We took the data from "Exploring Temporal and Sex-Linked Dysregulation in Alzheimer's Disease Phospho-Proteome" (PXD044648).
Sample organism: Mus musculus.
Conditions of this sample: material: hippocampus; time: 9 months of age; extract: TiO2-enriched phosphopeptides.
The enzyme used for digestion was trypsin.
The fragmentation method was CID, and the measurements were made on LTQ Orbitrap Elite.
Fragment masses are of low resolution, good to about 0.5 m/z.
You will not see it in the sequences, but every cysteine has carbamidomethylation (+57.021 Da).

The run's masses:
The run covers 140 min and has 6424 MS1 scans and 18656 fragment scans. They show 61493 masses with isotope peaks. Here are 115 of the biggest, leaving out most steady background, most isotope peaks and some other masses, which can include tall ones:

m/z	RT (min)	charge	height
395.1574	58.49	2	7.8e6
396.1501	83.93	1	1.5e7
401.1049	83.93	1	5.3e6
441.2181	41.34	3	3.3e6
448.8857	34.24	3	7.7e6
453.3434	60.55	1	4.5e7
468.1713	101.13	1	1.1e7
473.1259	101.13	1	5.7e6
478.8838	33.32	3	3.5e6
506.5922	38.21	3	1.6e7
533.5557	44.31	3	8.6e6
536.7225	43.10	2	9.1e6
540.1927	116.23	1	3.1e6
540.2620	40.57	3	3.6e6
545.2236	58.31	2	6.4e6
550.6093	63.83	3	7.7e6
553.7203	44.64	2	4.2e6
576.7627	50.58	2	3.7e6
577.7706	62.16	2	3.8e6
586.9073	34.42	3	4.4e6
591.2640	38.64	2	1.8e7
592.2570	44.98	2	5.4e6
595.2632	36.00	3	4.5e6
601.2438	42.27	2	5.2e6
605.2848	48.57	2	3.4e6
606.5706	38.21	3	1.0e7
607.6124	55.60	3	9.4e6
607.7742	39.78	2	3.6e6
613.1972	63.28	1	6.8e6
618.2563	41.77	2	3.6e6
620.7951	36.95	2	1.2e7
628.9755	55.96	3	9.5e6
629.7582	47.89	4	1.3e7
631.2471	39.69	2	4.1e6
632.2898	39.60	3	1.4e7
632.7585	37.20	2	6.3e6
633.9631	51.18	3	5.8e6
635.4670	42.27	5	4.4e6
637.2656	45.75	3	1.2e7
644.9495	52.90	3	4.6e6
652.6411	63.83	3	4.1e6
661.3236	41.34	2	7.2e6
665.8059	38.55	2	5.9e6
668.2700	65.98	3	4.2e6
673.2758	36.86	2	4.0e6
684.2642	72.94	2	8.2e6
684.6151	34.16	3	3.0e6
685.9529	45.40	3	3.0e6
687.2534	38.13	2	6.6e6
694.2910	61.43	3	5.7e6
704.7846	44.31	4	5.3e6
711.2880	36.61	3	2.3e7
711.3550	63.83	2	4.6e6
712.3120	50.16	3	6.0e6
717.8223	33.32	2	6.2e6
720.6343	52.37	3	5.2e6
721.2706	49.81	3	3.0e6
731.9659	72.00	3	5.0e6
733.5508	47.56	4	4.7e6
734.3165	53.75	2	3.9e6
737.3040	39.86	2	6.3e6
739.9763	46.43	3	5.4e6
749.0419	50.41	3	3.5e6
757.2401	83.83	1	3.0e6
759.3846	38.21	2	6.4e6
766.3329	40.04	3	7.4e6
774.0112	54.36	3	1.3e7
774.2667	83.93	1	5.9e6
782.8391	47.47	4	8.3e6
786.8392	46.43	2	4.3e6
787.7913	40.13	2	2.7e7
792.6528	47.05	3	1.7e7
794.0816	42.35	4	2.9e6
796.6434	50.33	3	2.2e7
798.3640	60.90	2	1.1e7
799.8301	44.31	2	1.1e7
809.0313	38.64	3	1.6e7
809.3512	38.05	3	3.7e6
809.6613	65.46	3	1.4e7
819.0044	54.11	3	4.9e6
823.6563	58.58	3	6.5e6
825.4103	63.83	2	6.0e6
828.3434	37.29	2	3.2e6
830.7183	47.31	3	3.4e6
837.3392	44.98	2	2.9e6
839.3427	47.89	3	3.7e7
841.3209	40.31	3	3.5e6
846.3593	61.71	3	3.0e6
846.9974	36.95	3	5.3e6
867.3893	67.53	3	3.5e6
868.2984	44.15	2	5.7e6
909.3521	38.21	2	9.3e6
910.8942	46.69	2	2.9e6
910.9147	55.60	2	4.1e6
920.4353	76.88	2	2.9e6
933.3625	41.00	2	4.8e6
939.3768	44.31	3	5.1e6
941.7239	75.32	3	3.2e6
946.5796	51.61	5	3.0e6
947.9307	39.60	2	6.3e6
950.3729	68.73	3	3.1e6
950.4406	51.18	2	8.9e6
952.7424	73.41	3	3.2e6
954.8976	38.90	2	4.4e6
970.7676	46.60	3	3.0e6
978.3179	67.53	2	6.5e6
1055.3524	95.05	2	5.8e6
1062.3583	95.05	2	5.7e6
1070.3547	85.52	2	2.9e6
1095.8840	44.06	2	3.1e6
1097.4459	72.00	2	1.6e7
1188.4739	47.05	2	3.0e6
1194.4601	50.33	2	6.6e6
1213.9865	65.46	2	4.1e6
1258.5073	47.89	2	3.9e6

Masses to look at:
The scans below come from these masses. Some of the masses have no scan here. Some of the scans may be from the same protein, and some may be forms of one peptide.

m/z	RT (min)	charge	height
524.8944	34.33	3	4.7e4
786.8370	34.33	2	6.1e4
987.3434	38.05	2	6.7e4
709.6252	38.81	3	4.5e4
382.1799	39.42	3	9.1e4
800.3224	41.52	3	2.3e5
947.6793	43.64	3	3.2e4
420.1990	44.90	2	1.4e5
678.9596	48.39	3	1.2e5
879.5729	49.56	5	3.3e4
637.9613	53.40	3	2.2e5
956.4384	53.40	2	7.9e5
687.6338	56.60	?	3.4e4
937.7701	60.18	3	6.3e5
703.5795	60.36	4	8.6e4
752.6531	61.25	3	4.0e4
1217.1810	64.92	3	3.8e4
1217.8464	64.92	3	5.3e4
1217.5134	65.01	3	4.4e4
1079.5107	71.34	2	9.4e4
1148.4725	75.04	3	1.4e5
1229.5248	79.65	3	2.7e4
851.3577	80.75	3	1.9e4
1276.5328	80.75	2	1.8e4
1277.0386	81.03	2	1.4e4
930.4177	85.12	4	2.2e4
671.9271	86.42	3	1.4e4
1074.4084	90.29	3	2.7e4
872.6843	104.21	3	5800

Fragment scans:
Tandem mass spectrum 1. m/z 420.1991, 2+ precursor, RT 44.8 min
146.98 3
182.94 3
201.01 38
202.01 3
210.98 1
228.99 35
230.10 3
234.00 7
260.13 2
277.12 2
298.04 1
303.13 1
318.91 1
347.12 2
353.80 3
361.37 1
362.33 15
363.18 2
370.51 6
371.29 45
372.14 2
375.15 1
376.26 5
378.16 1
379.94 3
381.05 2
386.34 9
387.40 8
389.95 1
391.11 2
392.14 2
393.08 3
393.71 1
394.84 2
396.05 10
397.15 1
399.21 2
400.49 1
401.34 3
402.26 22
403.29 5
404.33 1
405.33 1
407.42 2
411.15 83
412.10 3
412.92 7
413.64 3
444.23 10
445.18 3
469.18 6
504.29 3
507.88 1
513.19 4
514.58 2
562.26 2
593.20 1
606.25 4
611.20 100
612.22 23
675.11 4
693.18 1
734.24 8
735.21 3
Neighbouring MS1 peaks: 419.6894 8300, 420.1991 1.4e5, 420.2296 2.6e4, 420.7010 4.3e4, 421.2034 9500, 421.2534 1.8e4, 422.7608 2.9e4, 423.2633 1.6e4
Annotated peaks:
y1 +K 146.98
y2 +S 234.00
y4 +PI 444.23
y5 +S[Phospho] 611.20
b2 +DL 228.99
b3 +S[Phospho] 396.05
b5 +PI 606.25
y5-98 513.19
b3-98 298.04
a2 201.01
parent-98^2 371.29
parent-18^2 411.15
b3 isotope 397.15
y4 isotope 445.18
y5 isotope 612.22
Interpretation: DLS[Phospho]PISK 95%

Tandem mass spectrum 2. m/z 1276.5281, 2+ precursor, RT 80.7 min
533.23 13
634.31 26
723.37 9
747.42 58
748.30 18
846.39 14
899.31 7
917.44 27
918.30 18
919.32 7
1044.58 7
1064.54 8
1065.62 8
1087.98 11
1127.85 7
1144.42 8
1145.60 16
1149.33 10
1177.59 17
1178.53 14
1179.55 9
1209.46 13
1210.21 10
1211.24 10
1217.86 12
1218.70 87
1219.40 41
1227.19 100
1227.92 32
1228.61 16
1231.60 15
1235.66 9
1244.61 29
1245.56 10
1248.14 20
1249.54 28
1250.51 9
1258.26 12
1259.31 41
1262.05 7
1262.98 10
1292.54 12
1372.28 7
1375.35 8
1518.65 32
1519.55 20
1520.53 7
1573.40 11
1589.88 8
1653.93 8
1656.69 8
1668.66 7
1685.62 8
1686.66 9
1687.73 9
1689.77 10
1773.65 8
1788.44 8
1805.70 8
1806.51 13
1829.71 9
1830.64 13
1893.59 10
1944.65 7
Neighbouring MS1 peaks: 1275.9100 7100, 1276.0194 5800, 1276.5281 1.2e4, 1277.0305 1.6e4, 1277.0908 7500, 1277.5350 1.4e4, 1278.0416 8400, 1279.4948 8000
Annotated peaks:
y5 533.23
y6 +T 634.31
y7 +L 747.42
y8 +V 846.39
y9 +A 917.44
y10 +M[Oxidation] 1064.54
y11 +L 1177.59
y12 +D 1292.54
y14 +PE 1518.65
y15 +S[Phospho] 1685.62
y17 +GS 1829.71
y18 +D 1944.65
y21^2 +EDT 1145.60
b6 723.37
b12 1375.35
b16 1805.70
y9-18 899.31
y15-17 1668.66
parent-98^2 1227.19
y7 isotope 748.30
y9 isotope 918.30
y11 isotope 1178.53
y14 isotope 1519.55
y15 isotope 1686.66
Interpretation: YVEDTDGSS[Phospho]PEDLM[Oxidation]AVLTGAEEK 85%; alternatively YVEDTDGS[Phospho]SPEDLM[Oxidation]AVLTGAEEK 5%
The site of the modification is ambiguous.

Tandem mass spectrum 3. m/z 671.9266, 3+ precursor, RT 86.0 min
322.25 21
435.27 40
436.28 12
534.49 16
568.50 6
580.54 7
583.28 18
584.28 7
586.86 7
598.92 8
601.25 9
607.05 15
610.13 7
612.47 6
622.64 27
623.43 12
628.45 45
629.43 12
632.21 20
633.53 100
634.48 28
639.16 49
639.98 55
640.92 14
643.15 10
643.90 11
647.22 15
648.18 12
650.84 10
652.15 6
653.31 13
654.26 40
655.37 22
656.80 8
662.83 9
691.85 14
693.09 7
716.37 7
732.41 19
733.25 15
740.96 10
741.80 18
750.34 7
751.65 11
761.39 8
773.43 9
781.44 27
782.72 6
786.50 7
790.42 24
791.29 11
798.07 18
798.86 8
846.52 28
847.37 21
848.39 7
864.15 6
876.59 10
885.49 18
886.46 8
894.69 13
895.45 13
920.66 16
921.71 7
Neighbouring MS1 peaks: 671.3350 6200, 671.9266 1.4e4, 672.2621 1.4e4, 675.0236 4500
Annotated peaks:
y2 +FR 322.25
y3 +L 435.27
y4 +V 534.49
y6 +DT 750.34
y12^2 716.37
y14^2 +GG 773.43
y16^2 +GS[Phospho] 885.49
b6 583.28
b7 +A 654.26
b14^2 740.96
b15^2 +V 790.42
b17^2 +LF 920.66
b14-98^2 691.85
b16-98^2 798.07
parent-98^3 639.16
y3 isotope 436.28
b6 isotope 584.28
b7 isotope 655.37
Interpretation: [Acetyl]-AMGS[Phospho]GGAGS[Phospho]EQEDTVLFR 90%; alternatively [Acetyl]-AMGS[Phospho]GGAGSEQEDT[Phospho]VLFR 5%
The site of the modification is ambiguous.

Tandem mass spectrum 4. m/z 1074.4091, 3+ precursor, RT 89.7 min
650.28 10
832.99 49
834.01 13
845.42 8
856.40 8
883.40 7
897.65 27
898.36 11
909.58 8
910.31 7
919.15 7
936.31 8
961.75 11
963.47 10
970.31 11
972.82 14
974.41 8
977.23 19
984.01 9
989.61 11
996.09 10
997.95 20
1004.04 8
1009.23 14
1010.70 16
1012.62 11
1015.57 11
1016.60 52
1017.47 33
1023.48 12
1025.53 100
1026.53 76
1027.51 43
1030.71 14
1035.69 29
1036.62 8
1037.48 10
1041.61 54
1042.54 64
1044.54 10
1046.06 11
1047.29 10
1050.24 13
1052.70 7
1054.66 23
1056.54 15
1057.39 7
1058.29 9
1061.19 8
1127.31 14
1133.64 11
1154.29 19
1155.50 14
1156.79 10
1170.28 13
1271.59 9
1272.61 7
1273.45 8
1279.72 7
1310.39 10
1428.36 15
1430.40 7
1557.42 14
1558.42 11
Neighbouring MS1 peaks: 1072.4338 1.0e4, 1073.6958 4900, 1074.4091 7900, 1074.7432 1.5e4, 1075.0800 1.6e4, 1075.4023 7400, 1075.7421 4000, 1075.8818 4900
Annotated peaks:
y6 650.28
y10 1154.29
y12 +GV 1310.39
y15^2 +PEQ 832.99
y16^2 +E 897.65
y17^2 +E 961.75
b7 910.31
b9 +FL 1170.28
b11 +EE 1428.36
b12 +E 1557.42
b14-18^2 883.40
b16-98^2 936.31
b17-18^2 1025.53
parent-98^3 1041.61
b12 isotope 1558.42
Interpretation: TS[Phospho]ESS[Phospho]EEFLEEEPEQGVIDFEDESGDK 25%; alternatively TSES[Phospho]S[Phospho]EEFLEEEPEQGVIDFEDESGDK 25%; alternatively TS[Phospho]ES[Phospho]SEEFLEEEPEQGVIDFEDESGDK 20%; alternatively T[Phospho]SESS[Phospho]EEFLEEEPEQGVIDFEDESGDK 5%
The site of the modification is ambiguous.

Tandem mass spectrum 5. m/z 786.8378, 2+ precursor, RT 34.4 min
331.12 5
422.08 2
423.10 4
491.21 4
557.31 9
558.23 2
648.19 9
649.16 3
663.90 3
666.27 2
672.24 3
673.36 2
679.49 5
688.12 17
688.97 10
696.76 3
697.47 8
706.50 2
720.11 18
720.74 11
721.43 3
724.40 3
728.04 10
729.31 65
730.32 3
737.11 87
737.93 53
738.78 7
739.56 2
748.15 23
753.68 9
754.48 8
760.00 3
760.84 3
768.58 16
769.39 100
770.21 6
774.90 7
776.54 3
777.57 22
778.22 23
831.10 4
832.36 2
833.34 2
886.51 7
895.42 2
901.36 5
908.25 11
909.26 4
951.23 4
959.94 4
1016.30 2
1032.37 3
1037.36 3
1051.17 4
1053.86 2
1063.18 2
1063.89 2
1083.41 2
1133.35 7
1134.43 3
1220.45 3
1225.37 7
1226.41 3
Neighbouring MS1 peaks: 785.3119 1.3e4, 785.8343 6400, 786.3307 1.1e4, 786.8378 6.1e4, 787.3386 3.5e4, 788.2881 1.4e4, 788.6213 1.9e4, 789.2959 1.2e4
Annotated peaks:
y3 +PSK 331.12
y5 +PE 557.31
y8 +PSS[Phospho] 908.25
y10 +PQ 1133.35
y11 +S 1220.45
b9 1016.30
b4-18 422.08
b4-17 423.10
b6-17 648.19
b8-17 832.36
b11-17 1225.37
parent-18^2 777.57
y5 isotope 558.23
b6-17 isotope 649.16
y8 isotope 909.26
y10 isotope 1134.43
b11-17 isotope 1226.41
Interpretation: QSHSPQPSS[Phospho]PEPSK 98%

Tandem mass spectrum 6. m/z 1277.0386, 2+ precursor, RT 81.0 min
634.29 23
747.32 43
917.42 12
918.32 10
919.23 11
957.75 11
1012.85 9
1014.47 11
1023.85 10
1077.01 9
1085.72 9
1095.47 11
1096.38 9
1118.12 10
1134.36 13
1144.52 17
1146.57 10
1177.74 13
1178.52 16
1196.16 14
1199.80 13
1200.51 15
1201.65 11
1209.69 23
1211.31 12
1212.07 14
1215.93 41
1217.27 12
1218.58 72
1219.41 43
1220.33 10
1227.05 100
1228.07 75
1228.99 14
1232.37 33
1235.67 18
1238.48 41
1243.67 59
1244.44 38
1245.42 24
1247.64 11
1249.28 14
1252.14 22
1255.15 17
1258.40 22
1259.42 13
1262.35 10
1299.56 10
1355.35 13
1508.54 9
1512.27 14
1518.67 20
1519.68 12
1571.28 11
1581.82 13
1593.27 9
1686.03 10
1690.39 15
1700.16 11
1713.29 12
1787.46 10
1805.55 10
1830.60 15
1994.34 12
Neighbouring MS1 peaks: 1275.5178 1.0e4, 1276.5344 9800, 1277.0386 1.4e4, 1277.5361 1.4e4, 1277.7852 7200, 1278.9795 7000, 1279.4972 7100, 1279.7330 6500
Annotated peaks:
y6 634.29
y7 +L 747.32
y9 +AV 917.42
y11 +LM[Oxidation] 1177.74
y14 +PED 1518.67
b16 1805.55
parent-98^2 1227.05
y14 isotope 1519.68
Interpretation: YVEDTDGSS[Phospho]PEDLM[Oxidation]AVLTGAEEK selected as M+1 75%; alternatively YVEDTDGS[Phospho]SPEDLM[Oxidation]AVLTGAEEK selected as M+1 10%
The site of the modification is ambiguous.

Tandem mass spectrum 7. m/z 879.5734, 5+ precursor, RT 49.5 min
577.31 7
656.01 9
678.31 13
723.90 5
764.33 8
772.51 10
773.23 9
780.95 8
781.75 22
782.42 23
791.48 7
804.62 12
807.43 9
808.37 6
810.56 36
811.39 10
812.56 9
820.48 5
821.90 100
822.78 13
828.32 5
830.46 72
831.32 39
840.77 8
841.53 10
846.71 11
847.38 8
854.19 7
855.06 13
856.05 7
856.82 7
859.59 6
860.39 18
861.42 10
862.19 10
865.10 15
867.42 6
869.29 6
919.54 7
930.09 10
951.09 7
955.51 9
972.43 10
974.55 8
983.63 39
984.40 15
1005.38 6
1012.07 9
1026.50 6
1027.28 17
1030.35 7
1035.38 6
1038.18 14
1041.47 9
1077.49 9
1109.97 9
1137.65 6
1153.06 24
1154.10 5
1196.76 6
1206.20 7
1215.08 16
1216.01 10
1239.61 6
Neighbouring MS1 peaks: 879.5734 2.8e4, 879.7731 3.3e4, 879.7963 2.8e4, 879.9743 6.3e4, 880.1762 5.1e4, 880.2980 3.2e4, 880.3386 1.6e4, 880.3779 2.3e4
Annotated peaks:
y6 577.31
y7 +T 678.31
y8 +E 807.43
y19^2 1012.07
y22^2 +PQT[Phospho] 1215.08
y22^3 810.56
b7 860.39
b13^2 791.48
b16^2 +QQQ 983.63
b28^3 1109.97
b29^3 +E 1153.06
b19-98^2 1137.65
b9-17 or b28-98^3 1077.49
y8 isotope 808.37
b7 isotope 861.42
Interpretation: MQVDQEEPHTEEQQQQPQT[Phospho]PAENKAESEEMETSQAGSK 75%; alternatively MQVDQEEPHTEEQQQQPQTPAENKAES[Phospho]EEMETSQAGSK 10%
The site of the modification is ambiguous.

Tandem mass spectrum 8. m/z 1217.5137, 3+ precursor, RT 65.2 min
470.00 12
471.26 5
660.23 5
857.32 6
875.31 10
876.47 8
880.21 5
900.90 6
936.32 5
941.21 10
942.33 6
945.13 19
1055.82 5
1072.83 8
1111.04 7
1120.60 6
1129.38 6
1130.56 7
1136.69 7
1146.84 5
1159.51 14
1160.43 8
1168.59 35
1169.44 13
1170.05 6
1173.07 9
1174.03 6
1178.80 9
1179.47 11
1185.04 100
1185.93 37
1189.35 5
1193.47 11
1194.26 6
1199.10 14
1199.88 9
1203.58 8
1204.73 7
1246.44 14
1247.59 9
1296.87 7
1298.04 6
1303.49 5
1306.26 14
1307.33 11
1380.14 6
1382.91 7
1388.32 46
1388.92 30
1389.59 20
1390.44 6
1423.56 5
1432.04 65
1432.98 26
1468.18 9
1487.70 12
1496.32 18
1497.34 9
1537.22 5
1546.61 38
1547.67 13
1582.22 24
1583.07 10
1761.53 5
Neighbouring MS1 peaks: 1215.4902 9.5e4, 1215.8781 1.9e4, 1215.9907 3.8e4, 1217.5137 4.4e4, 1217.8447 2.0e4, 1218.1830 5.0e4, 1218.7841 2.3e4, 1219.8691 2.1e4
Annotated peaks: none
Interpretation: unidentified

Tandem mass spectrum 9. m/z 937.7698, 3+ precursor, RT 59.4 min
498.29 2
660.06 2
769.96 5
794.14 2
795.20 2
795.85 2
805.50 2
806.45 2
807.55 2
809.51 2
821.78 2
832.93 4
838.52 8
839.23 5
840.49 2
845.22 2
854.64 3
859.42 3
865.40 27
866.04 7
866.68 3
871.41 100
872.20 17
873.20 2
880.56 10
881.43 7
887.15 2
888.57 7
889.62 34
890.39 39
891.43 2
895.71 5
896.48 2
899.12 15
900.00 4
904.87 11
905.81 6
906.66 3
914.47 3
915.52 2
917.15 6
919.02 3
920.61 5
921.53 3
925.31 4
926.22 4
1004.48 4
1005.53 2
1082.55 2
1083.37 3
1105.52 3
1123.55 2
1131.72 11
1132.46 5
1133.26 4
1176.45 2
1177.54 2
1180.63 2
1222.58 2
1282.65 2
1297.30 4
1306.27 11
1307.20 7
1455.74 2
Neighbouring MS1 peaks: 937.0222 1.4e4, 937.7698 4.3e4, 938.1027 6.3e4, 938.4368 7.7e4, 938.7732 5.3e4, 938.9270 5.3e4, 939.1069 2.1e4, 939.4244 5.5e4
Annotated peaks:
y10 1004.48
y11 +T 1105.52
y12 +A 1176.45
y22^2 1131.72
y25^2 +PAT[Phospho] 1306.27
y25^3 871.41
b17^2 904.87
y22-98^2 1082.55
y25-18^3 or y25-17^3 865.40
y10 isotope 1005.53
y12 isotope 1177.54
Interpretation: TVPAT[Phospho]PPRTGS[Phospho]PLTVATGNDQAATEAK 50%; alternatively T[Phospho]VPATPPRTGS[Phospho]PLTVATGNDQAATEAK 20%; alternatively TVPAT[Phospho]PPRTGSPLT[Phospho]VATGNDQAATEAK 5%
The site of the modification is ambiguous.

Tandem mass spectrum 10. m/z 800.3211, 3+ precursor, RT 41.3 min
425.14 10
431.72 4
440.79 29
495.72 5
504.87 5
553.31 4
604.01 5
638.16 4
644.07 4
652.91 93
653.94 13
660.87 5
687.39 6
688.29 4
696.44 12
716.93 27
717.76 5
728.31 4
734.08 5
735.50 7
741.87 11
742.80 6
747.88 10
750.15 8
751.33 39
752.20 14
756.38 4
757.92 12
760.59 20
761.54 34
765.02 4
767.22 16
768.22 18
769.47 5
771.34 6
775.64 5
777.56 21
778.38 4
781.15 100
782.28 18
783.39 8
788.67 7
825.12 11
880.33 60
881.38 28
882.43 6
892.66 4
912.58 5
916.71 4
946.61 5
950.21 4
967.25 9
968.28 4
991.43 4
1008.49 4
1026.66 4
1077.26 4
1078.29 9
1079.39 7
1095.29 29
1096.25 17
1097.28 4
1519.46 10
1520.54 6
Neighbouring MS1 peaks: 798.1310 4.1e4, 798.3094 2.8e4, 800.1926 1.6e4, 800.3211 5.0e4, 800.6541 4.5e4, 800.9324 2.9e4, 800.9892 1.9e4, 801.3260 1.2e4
Annotated peaks:
y7 880.33
y7^2 440.79
y8 +Q 1008.49
y11^2 +PQA 652.91
y12^2 +Q 716.93
y13^2 +E 781.15
y14^2 +S 825.12
b8 967.25
b9 +Q 1095.29
b11^2 +PQ 660.87
b12^2 +A 696.44
b13 +Q 1519.46
b13^2 760.59
y8-17 991.43
b6-17 734.08
b8-17 950.21
b9-18 1077.26
b9-17 1078.29
b13-18^2 or b6 751.33
y7 isotope 881.38
b8 isotope 968.28
b9 isotope 1096.25
b13 isotope 1520.54
Interpretation: SEMCENSEQPQAQPET[Phospho]PTQK 60%; alternatively SEMCENSEQPQAQPETPT[Phospho]QK 40%
The site of the modification is ambiguous.

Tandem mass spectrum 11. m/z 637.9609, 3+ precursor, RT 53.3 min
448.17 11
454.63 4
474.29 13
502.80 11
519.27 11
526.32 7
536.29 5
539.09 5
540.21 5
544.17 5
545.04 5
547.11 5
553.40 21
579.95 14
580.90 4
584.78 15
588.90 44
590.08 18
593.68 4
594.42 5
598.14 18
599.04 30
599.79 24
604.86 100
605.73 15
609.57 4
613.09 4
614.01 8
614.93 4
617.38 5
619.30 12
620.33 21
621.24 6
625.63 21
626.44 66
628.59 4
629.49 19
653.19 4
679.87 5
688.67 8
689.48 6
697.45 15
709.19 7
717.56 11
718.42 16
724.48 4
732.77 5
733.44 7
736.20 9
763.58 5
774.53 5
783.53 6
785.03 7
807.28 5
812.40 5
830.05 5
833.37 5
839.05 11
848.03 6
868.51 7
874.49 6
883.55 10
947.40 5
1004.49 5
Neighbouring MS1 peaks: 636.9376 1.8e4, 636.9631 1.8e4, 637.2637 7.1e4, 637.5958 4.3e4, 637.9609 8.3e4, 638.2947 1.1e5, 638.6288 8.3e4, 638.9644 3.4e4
Annotated peaks:
y4 448.17
y5 +A 519.27
y7 +QA 718.42
y8 +D 833.37
y10 +GN 1004.49
y10^2 502.80
y11^2 +T 553.40
y12^2 +A 588.90
b5 536.29
b7 +TV 736.20
b8 +A 807.28
b12^2 598.14
b14^2 +QA 697.45
b18^2 883.55
b17-18^2 839.05
y9^2 or b10-18^2 474.29
parent-98^3 604.86
Interpretation: TGS[Phospho]PLTVATGNDQAATEAK 85%; alternatively T[Phospho]GSPLTVATGNDQAATEAK 10%
The site of the modification is ambiguous.

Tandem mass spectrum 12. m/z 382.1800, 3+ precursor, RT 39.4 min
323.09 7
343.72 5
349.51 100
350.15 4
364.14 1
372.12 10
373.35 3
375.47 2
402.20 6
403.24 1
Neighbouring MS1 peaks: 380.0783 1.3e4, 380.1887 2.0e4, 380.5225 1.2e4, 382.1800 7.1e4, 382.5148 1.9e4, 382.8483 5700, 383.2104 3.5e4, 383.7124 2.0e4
Annotated peaks:
b6^2 372.12
b6-98^2 323.09
parent-98^3 349.51
Interpretation: RSGS[Phospho]FQGAVR 35%; alternatively RS[Phospho]GSFQGAVR 25%
The site of the modification is ambiguous.

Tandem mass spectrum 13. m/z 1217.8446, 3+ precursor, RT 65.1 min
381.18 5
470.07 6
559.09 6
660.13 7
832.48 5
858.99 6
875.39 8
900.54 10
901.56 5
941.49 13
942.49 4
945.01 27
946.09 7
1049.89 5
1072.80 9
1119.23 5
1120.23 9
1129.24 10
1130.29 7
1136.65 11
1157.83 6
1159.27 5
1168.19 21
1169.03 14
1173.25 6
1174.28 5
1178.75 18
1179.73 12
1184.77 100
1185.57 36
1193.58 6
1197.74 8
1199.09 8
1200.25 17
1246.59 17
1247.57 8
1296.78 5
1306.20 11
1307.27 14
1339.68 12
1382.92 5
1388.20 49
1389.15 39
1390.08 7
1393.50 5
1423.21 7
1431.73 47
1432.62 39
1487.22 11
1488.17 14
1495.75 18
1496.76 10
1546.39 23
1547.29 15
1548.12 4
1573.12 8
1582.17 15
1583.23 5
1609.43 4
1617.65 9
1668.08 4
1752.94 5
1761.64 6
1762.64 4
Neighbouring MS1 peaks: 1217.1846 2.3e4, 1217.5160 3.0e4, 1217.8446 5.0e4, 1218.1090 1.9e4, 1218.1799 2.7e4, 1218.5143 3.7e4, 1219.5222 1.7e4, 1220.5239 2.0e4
Annotated peaks:
y10 941.49
y16 1393.50
y20 1761.64
b20^2 945.01
b23^2 +PSA 1072.80
b24^2 +L 1129.24
b25^2 +G 1157.83
b32^2 1431.73
y20-98^2 832.48
y28-98^2 1178.75
b24-18^2 1120.23
b30-98^2 1306.20
b32-18^2 1423.21
b38-98^2 1668.08
parent-98^3 1184.77
y10 isotope 942.49
y20 isotope 1762.64
Interpretation: AESSAATQS[Phospho]PSVSSSSSGAEPSALGGGGGS[Phospho]PGACPALGAK selected as M+2 25%; alternatively AESS[Phospho]AATQSPSVSSSSSGAEPSALGGGGGS[Phospho]PGACPALGAK selected as M+2 5%; alternatively AES[Phospho]SAATQSPSVSSSSSGAEPSALGGGGGS[Phospho]PGACPALGAK selected as M+2 5%
The site of the modification is ambiguous.

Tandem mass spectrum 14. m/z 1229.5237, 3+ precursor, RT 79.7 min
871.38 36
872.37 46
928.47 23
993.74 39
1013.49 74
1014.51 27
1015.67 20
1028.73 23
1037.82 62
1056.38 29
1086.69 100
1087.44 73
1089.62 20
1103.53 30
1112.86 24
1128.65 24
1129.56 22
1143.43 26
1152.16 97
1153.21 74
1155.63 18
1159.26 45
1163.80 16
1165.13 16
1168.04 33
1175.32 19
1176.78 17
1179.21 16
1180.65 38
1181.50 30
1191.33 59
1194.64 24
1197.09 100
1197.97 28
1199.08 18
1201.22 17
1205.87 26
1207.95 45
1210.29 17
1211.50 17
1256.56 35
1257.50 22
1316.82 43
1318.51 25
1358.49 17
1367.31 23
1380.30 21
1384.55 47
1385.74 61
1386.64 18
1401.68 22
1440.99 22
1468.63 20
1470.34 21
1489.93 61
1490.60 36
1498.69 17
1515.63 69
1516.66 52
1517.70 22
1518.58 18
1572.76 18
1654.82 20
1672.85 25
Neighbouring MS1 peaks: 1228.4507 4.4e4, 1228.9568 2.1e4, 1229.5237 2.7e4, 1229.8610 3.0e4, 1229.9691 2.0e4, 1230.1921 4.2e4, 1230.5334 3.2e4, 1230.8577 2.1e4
Annotated peaks:
y10 1013.49
y11 +D 1128.65
y19^2 1037.82
y20^2 +P 1086.69
y21^2 +M 1152.16
y25^2 1380.30
b9 928.47
b10 +Q 1056.38
b11 +S 1143.43
b12 +L 1256.56
b13 +Q 1384.55
b14 +M 1515.63
b14-17 1498.69
b20-18^2 1087.44
parent-98^3 1197.09
y10 isotope 1014.51
b12 isotope 1257.50
b14 isotope 1516.66
Interpretation: EVDPSTGELQSLQMPES[Phospho]EGPSS[Phospho]LDPSQEGPTGLK 40%; alternatively EVDPSTGELQSLQMPES[Phospho]EGPS[Phospho]SLDPSQEGPTGLK 30%; alternatively EVDPSTGELQSLQMPESEGPS[Phospho]S[Phospho]LDPSQEGPTGLK 15%
The site of the modification is ambiguous.

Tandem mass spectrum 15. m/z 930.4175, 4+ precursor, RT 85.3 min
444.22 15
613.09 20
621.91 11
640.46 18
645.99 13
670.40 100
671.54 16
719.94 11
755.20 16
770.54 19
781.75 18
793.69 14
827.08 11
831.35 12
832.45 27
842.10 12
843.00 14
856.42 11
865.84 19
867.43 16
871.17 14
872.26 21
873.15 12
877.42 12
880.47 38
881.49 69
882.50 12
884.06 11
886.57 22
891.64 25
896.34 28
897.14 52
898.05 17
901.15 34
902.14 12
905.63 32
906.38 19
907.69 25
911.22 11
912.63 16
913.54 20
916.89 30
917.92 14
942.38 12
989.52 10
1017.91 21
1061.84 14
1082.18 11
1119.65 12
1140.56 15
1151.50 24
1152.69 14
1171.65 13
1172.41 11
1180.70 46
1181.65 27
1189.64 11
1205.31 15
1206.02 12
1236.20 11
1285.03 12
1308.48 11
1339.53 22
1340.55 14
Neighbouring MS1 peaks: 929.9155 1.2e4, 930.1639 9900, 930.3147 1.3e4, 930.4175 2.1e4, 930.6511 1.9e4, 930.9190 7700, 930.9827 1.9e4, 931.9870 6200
Annotated peaks:
y13 1339.53
y13^2 670.40
y14^2 +V 719.94
y15^2 +T 770.54
y16^2 +L 827.08
y20^2 1017.91
y21^2 +S 1061.84
y24^2 +GDD 1205.31
b8 877.42
b13 1308.48
b20^2 989.52
b18-18^2 881.49
b24-18^2 1180.70
parent-98^4 905.63
y13 isotope 1340.55
Interpretation: VGLVEDS[Phospho]PSTAGDGDDSPVVSLTVPSTS[Phospho]PPSSSGLSR selected as M+2 30%; alternatively VGLVEDS[Phospho]PSTAGDGDDSPVVSLTVPSTSPPSSSGLS[Phospho]R selected as M+2 5%; alternatively VGLVEDSPSTAGDGDDS[Phospho]PVVSLTVPSTS[Phospho]PPSSSGLSR selected as M+2 5%; alternatively VGLVEDS[Phospho]PSTAGDGDDSPVVSLTVPSTSPPSSS[Phospho]GLSR selected as M+2 5%
The site of the modification is ambiguous.

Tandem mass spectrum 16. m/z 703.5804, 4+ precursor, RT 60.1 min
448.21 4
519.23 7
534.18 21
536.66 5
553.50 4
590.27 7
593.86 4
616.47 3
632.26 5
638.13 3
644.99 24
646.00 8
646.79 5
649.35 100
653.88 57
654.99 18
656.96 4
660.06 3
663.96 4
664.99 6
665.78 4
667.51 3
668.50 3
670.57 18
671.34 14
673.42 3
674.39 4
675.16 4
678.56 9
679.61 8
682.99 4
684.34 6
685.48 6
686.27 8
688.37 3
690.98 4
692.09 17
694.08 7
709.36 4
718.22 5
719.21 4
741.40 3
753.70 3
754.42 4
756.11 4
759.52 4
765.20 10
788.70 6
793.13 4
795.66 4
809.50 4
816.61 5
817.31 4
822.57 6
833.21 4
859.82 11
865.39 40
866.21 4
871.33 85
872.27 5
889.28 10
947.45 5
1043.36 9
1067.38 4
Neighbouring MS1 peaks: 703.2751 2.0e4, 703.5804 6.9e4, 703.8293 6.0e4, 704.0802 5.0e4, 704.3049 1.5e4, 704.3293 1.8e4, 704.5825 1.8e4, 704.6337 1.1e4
Annotated peaks:
y4 448.21
y5 +A 519.23
y6 +A 590.27
y25^3 871.33
Interpretation: TVPAT[Phospho]PPRTGS[Phospho]PLTVATGNDQAATEAK 25%; alternatively T[Phospho]VPATPPRTGS[Phospho]PLTVATGNDQAATEAK 20%; alternatively T[Phospho]VPAT[Phospho]PPRTGSPLTVATGNDQAATEAK 10%; alternatively TVPATPPRTGS[Phospho]PLT[Phospho]VATGNDQAATEAK 10%
The site of the modification is ambiguous.

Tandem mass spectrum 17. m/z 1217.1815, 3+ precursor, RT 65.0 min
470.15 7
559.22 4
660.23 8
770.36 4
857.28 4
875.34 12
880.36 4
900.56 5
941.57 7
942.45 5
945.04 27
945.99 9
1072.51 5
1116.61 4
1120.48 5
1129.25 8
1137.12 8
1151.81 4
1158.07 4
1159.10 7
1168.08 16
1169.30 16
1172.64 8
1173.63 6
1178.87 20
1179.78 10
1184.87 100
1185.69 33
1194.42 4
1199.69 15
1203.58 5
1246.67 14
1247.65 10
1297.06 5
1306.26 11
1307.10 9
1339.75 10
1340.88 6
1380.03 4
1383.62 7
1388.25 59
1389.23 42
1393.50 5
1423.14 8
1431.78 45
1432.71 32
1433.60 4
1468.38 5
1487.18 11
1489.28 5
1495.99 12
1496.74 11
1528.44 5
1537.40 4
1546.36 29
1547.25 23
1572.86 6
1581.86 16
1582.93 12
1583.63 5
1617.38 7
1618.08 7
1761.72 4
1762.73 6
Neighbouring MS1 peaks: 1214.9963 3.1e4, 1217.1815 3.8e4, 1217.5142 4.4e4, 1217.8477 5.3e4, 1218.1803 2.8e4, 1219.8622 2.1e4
Annotated peaks:
y10 941.57
y16 1393.50
y20 1761.72
b20^2 945.04
b23^2 +PSA 1072.51
b24^2 +L 1129.25
b32^2 1431.78
y8-17 770.36
y28-98^2 1178.87
b26-98^2 1137.12
b30-98^2 1306.26
b32-18^2 1423.14
parent-98^3 1184.87
y10 isotope 942.45
Interpretation: AESSAATQS[Phospho]PSVSSSSSGAEPSALGGGGGS[Phospho]PGACPALGAK 15%; alternatively AESSAATQSPSVSSSS[Phospho]SGAEPSALGGGGGS[Phospho]PGACPALGAK 5%; alternatively AESSAATQSPSVSS[Phospho]SSSGAEPSALGGGGGS[Phospho]PGACPALGAK 5%; alternatively AESSAATQSPSVSSSSS[Phospho]GAEPSALGGGGGS[Phospho]PGACPALGAK 5%
The site of the modification is ambiguous.

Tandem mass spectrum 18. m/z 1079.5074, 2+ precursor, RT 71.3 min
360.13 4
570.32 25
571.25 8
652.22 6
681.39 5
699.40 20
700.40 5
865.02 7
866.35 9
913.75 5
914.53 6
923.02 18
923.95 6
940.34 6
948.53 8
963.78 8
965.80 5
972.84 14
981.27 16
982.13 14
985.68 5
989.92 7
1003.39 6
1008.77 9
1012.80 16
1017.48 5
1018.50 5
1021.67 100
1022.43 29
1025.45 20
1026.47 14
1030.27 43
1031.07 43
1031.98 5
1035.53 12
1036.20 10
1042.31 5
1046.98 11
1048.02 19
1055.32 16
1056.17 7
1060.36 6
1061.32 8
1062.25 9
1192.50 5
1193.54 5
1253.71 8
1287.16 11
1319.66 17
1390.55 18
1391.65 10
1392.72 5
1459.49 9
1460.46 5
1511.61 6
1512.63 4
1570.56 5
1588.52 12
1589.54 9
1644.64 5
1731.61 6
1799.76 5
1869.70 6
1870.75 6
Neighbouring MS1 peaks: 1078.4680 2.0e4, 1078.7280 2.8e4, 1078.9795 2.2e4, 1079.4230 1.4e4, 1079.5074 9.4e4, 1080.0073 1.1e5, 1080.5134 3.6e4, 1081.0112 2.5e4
Annotated peaks:
y4 360.13
y6 +PL 570.32
y7 +E 699.40
y10 +PTQ 1025.45
y11 +S[Phospho] 1192.50
y13 +PT 1390.55
y15 +SS[Phospho] 1644.64
y16 +S 1731.61
y16^2 866.35
y17^2 +L 923.02
y18^2 +V 972.84
b13 1459.49
b14 +E 1588.52
b17 +PLA 1869.70
y7-18 681.39
b14-18 1570.56
parent-98^2 1030.27
y6 isotope 571.25
y7 isotope 700.40
y10 isotope 1026.47
y13 isotope 1391.65
b13 isotope 1460.46
b14 isotope 1589.54
b17 isotope 1870.75
Interpretation: TLVLSSS[Phospho]PTS[Phospho]PTQEPLAAAK 45%; alternatively TLVLSS[Phospho]SPTS[Phospho]PTQEPLAAAK 35%; alternatively TLVLS[Phospho]SSPTS[Phospho]PTQEPLAAAK 10%
The site of the modification is ambiguous.

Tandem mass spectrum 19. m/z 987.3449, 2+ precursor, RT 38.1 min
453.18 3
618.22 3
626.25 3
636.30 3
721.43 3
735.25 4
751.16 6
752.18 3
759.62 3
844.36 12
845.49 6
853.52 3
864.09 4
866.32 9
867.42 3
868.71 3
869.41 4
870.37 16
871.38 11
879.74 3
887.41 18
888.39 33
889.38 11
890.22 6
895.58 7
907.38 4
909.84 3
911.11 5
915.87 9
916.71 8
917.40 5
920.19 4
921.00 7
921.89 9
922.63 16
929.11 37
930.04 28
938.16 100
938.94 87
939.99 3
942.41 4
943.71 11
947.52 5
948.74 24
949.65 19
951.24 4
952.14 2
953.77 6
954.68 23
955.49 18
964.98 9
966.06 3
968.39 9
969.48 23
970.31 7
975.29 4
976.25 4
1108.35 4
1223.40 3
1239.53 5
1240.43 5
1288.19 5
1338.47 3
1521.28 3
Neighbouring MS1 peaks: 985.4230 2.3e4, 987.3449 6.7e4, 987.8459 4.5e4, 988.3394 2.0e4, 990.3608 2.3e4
Annotated peaks:
y6 636.30
y7 +D 751.16
y8 +D 866.32
y11 +EED 1239.53
b4 453.18
b6 +S[Phospho]D 735.25
b7 +E 864.09
b9 +ED 1108.35
b10 +D 1223.40
b11 +D 1338.47
y6-18 618.22
b8-18 975.29
parent-98^2 938.16
y7 isotope 752.18
y8 isotope 867.42
Interpretation: HSLDS[Phospho]DEEDDDEEGSSK 80%; alternatively HS[Phospho]LDSDEEDDDEEGSSK 15%
The site of the modification is ambiguous.

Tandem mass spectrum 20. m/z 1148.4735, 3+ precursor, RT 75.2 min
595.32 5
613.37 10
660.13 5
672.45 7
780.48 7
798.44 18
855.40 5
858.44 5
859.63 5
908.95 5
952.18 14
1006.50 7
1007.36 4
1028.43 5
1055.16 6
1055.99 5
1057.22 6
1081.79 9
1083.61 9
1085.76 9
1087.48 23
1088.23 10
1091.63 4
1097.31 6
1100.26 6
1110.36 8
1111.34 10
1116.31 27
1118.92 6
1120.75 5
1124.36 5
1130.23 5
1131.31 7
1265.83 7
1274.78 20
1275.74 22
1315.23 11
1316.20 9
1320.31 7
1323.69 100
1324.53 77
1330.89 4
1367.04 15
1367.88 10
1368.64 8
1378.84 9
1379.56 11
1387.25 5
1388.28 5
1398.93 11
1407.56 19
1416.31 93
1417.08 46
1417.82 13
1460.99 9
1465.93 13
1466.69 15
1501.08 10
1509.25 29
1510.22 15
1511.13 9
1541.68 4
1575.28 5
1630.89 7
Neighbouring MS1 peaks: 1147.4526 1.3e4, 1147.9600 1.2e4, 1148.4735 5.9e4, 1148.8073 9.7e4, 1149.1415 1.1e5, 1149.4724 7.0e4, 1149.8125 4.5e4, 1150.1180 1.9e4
Annotated peaks:
y6 672.45
y7 +W 858.44
y17^2 952.18
y23^2 1323.69
y25^2 +GQ 1416.31
y26^2 +V 1465.93
y27^2 +S 1509.25
y29^3 +LE 1087.48
b6 613.37
b8 +GQ 798.44
b14 1541.68
y13-18 1466.69
y16-98^2 859.63
y25-98^2 1367.04
b6-18 595.32
b8-18 780.48
b20-18^2 1083.61
y23-98^2 or y22^2 1274.78
parent-98^3 1116.31
Interpretation: IALESVGQPEEQMESGNCS[Phospho]GGDDDWTHLSSK 60%; alternatively IALESVGQPEEQMES[Phospho]GNCSGGDDDWTHLSSK 15%
The site of the modification is ambiguous.

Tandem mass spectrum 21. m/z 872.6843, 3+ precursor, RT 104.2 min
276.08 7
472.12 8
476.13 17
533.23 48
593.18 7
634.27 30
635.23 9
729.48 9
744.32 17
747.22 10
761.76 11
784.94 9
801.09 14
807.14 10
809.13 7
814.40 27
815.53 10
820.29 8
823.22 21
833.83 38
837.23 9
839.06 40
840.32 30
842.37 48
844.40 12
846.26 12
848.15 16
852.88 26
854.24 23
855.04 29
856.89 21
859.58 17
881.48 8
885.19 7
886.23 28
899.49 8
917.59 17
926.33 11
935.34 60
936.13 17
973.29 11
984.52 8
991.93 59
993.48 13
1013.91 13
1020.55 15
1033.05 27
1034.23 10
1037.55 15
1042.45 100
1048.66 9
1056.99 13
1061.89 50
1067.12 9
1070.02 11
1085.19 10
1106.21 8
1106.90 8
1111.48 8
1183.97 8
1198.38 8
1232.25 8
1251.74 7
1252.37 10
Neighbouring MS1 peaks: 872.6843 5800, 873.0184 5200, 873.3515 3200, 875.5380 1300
Annotated peaks:
y2 +EK 276.08
y4 +AE 476.13
y5 +G 533.23
y6 +T 634.27
y7 +L 747.22
y8 +V 846.26
y9 +A 917.59
y10 +M 1048.66
b13^2 784.94
b16^2 +MAV 935.34
b17^2 +L 991.93
b18^2 +T 1042.45
b20^2 +GA 1106.90
y9-18 899.49
b16-18^2 926.33
b18-98^2 993.48
b19-18^2 1061.89
b16-98^2 or b15^2 886.23
parent-98^3 840.32
y6 isotope 635.23
Interpretation: YVEDTDGS[Phospho]S[Phospho]PEDLMAVLTGAEEK 40%; alternatively YVEDT[Phospho]DGSS[Phospho]PEDLMAVLTGAEEK 30%; alternatively YVEDT[Phospho]DGS[Phospho]SPEDLMAVLTGAEEK 10%; alternatively Y[Phospho]VEDTDGSS[Phospho]PEDLMAVLTGAEEK 5%
The site of the modification is ambiguous.

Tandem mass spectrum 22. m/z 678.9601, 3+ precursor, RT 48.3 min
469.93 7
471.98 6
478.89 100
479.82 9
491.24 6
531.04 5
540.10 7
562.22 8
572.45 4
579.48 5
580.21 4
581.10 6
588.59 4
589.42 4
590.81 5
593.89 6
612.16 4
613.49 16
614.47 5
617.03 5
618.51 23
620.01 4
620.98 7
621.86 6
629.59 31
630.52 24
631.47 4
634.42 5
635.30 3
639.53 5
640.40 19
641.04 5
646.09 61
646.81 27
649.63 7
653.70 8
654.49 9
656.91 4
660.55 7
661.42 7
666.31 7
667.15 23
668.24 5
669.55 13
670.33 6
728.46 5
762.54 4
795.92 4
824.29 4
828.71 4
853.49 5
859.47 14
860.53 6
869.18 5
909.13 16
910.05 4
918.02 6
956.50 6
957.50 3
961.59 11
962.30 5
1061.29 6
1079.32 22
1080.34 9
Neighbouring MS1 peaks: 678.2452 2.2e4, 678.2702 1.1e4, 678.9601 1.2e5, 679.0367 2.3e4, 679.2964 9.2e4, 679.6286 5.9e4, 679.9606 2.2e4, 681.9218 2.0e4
Annotated peaks:
y6 562.22
y9 +PSL 859.47
y10 +P 956.50
y10^2 478.89
y19^2 961.59
b5 612.16
b10 1079.32
b18^2 or y18-18^2 909.13
parent-98^3 646.09
y10 isotope 957.50
b10 isotope 1080.34
Interpretation: ISEDS[Phospho]N[Deamidated]HGSAPPSLASDAAK 55%

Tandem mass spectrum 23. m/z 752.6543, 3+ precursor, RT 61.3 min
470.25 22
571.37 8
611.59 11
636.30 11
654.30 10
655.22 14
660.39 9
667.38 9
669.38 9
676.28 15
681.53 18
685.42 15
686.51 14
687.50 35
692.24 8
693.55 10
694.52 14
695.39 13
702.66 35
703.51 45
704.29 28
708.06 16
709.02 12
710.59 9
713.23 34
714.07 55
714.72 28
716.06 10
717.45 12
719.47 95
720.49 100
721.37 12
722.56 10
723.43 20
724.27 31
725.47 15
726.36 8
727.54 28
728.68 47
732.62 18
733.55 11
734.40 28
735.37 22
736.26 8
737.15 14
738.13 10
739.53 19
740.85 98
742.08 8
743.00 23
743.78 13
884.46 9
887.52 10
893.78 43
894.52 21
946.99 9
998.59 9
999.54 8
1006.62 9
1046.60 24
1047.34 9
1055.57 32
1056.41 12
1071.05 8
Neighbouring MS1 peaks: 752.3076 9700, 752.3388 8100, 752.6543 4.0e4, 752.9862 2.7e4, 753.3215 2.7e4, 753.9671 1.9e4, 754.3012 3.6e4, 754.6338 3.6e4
Annotated peaks:
y4 470.25
y5 +T 571.37
y8 +SDN 887.52
b6 737.15
b13^2 728.68
b16^2 +DNT 893.78
b19^2 +PLL 1055.57
y6-18 667.38
b12-98^2 636.30
b19-98^2 1006.62
y6 or b12^2 685.42
Interpretation: LPS[Phospho]DEDESGTEESDNTPLLK 55%; alternatively LPSDEDES[Phospho]GTEESDNTPLLK 15%; alternatively LPSDEDESGT[Phospho]EESDNTPLLK 15%
The site of the modification is ambiguous.

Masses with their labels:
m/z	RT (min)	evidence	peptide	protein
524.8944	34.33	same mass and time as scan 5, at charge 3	QSHSPQPSS[Phospho]PEPSK	Jph1
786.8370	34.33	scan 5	QSHSPQPSS[Phospho]PEPSK	Jph1
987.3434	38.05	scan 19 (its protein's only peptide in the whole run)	HSLDS[Phospho]DEEDDDEEGSSK (site uncertain)	Cd2bp2 (rests on one peptide)
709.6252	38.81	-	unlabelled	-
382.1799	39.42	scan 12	RSGS[Phospho]FQGAVR (only a guess)	Atp2b3, if the peptide is right
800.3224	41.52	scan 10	SEMCENSEQPQAQPET[Phospho]PTQK (site uncertain)	Rtn3
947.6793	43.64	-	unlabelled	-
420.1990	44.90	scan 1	DLS[Phospho]PISK	Cacng3
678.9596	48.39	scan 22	ISEDS[Phospho]N[Deamidated]HGSAPPSLASDAAK (uncertain)	Plcb1, if the peptide is right
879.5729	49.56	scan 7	MQVDQEEPHTEEQQQQPQT[Phospho]PAENKAESEEMETSQAGSK (site uncertain)	Hspa4
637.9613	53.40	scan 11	TGS[Phospho]PLTVATGNDQAATEAK (site uncertain)	Sgip1
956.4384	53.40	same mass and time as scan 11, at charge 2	TGS[Phospho]PLTVATGNDQAATEAK (site uncertain)	Sgip1
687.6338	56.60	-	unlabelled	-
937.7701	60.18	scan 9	TVPAT[Phospho]PPRTGS[Phospho]PLTVATGNDQAATEAK (uncertain)	Sgip1, if the peptide is right
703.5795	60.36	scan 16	TVPAT[Phospho]PPRTGS[Phospho]PLTVATGNDQAATEAK (only a guess)	Sgip1, if the peptide is right
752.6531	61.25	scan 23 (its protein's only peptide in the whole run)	LPS[Phospho]DEDESGTEESDNTPLLK (site uncertain)	Kidins220 (rests on one peptide)
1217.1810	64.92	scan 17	AESSAATQS[Phospho]PSVSSSSSGAEPSALGGGGGS[Phospho]PGACPALGAK (only a guess)	Rtn3, if the peptide is right
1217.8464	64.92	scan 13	AESSAATQS[Phospho]PSVSSSSSGAEPSALGGGGGS[Phospho]PGACPALGAK selected as M+2 (only a guess)	Rtn3, if the peptide is right
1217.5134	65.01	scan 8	unlabelled	-
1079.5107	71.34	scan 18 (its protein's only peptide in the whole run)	TLVLSSS[Phospho]PTS[Phospho]PTQEPLAAAK (site uncertain)	Rab3ip (rests on one peptide)
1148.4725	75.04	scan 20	IALESVGQPEEQMESGNCS[Phospho]GGDDDWTHLSSK (uncertain)	Sqstm1, if the peptide is right
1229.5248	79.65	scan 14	EVDPSTGELQSLQMPES[Phospho]EGPSS[Phospho]LDPSQEGPTGLK (only a guess)	Sqstm1, if the peptide is right
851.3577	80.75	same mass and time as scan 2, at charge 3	YVEDTDGSS[Phospho]PEDLM[Oxidation]AVLTGAEEK (site uncertain)	Rtn3
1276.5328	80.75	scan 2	YVEDTDGSS[Phospho]PEDLM[Oxidation]AVLTGAEEK (site uncertain)	Rtn3
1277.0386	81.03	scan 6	YVEDTDGSS[Phospho]PEDLM[Oxidation]AVLTGAEEK selected as M+1 (site uncertain)	Rtn3
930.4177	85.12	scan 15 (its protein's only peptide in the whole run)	VGLVEDS[Phospho]PSTAGDGDDSPVVSLTVPSTS[Phospho]PPSSSGLSR selected as M+2 (only a guess)	Pacs1, if the peptide is right (rests on one peptide)
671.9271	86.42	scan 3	[Acetyl]-AMGS[Phospho]GGAGS[Phospho]EQEDTVLFR (site uncertain)	Smn1
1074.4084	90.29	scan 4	TS[Phospho]ESS[Phospho]EEFLEEEPEQGVIDFEDESGDK (only a guess)	Fam169a, if the peptide is right
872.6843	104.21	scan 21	YVEDTDGS[Phospho]S[Phospho]PEDLMAVLTGAEEK (site uncertain)	Rtn3

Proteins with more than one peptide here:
- Scans 2, 6, 10 and 21: 2 peptides of Reticulon-3 (Rtn3, Q9ES97). These scans cover residues 509-528 and 589-611 of its 964 residues. Scans 13 and 17 may belong here too.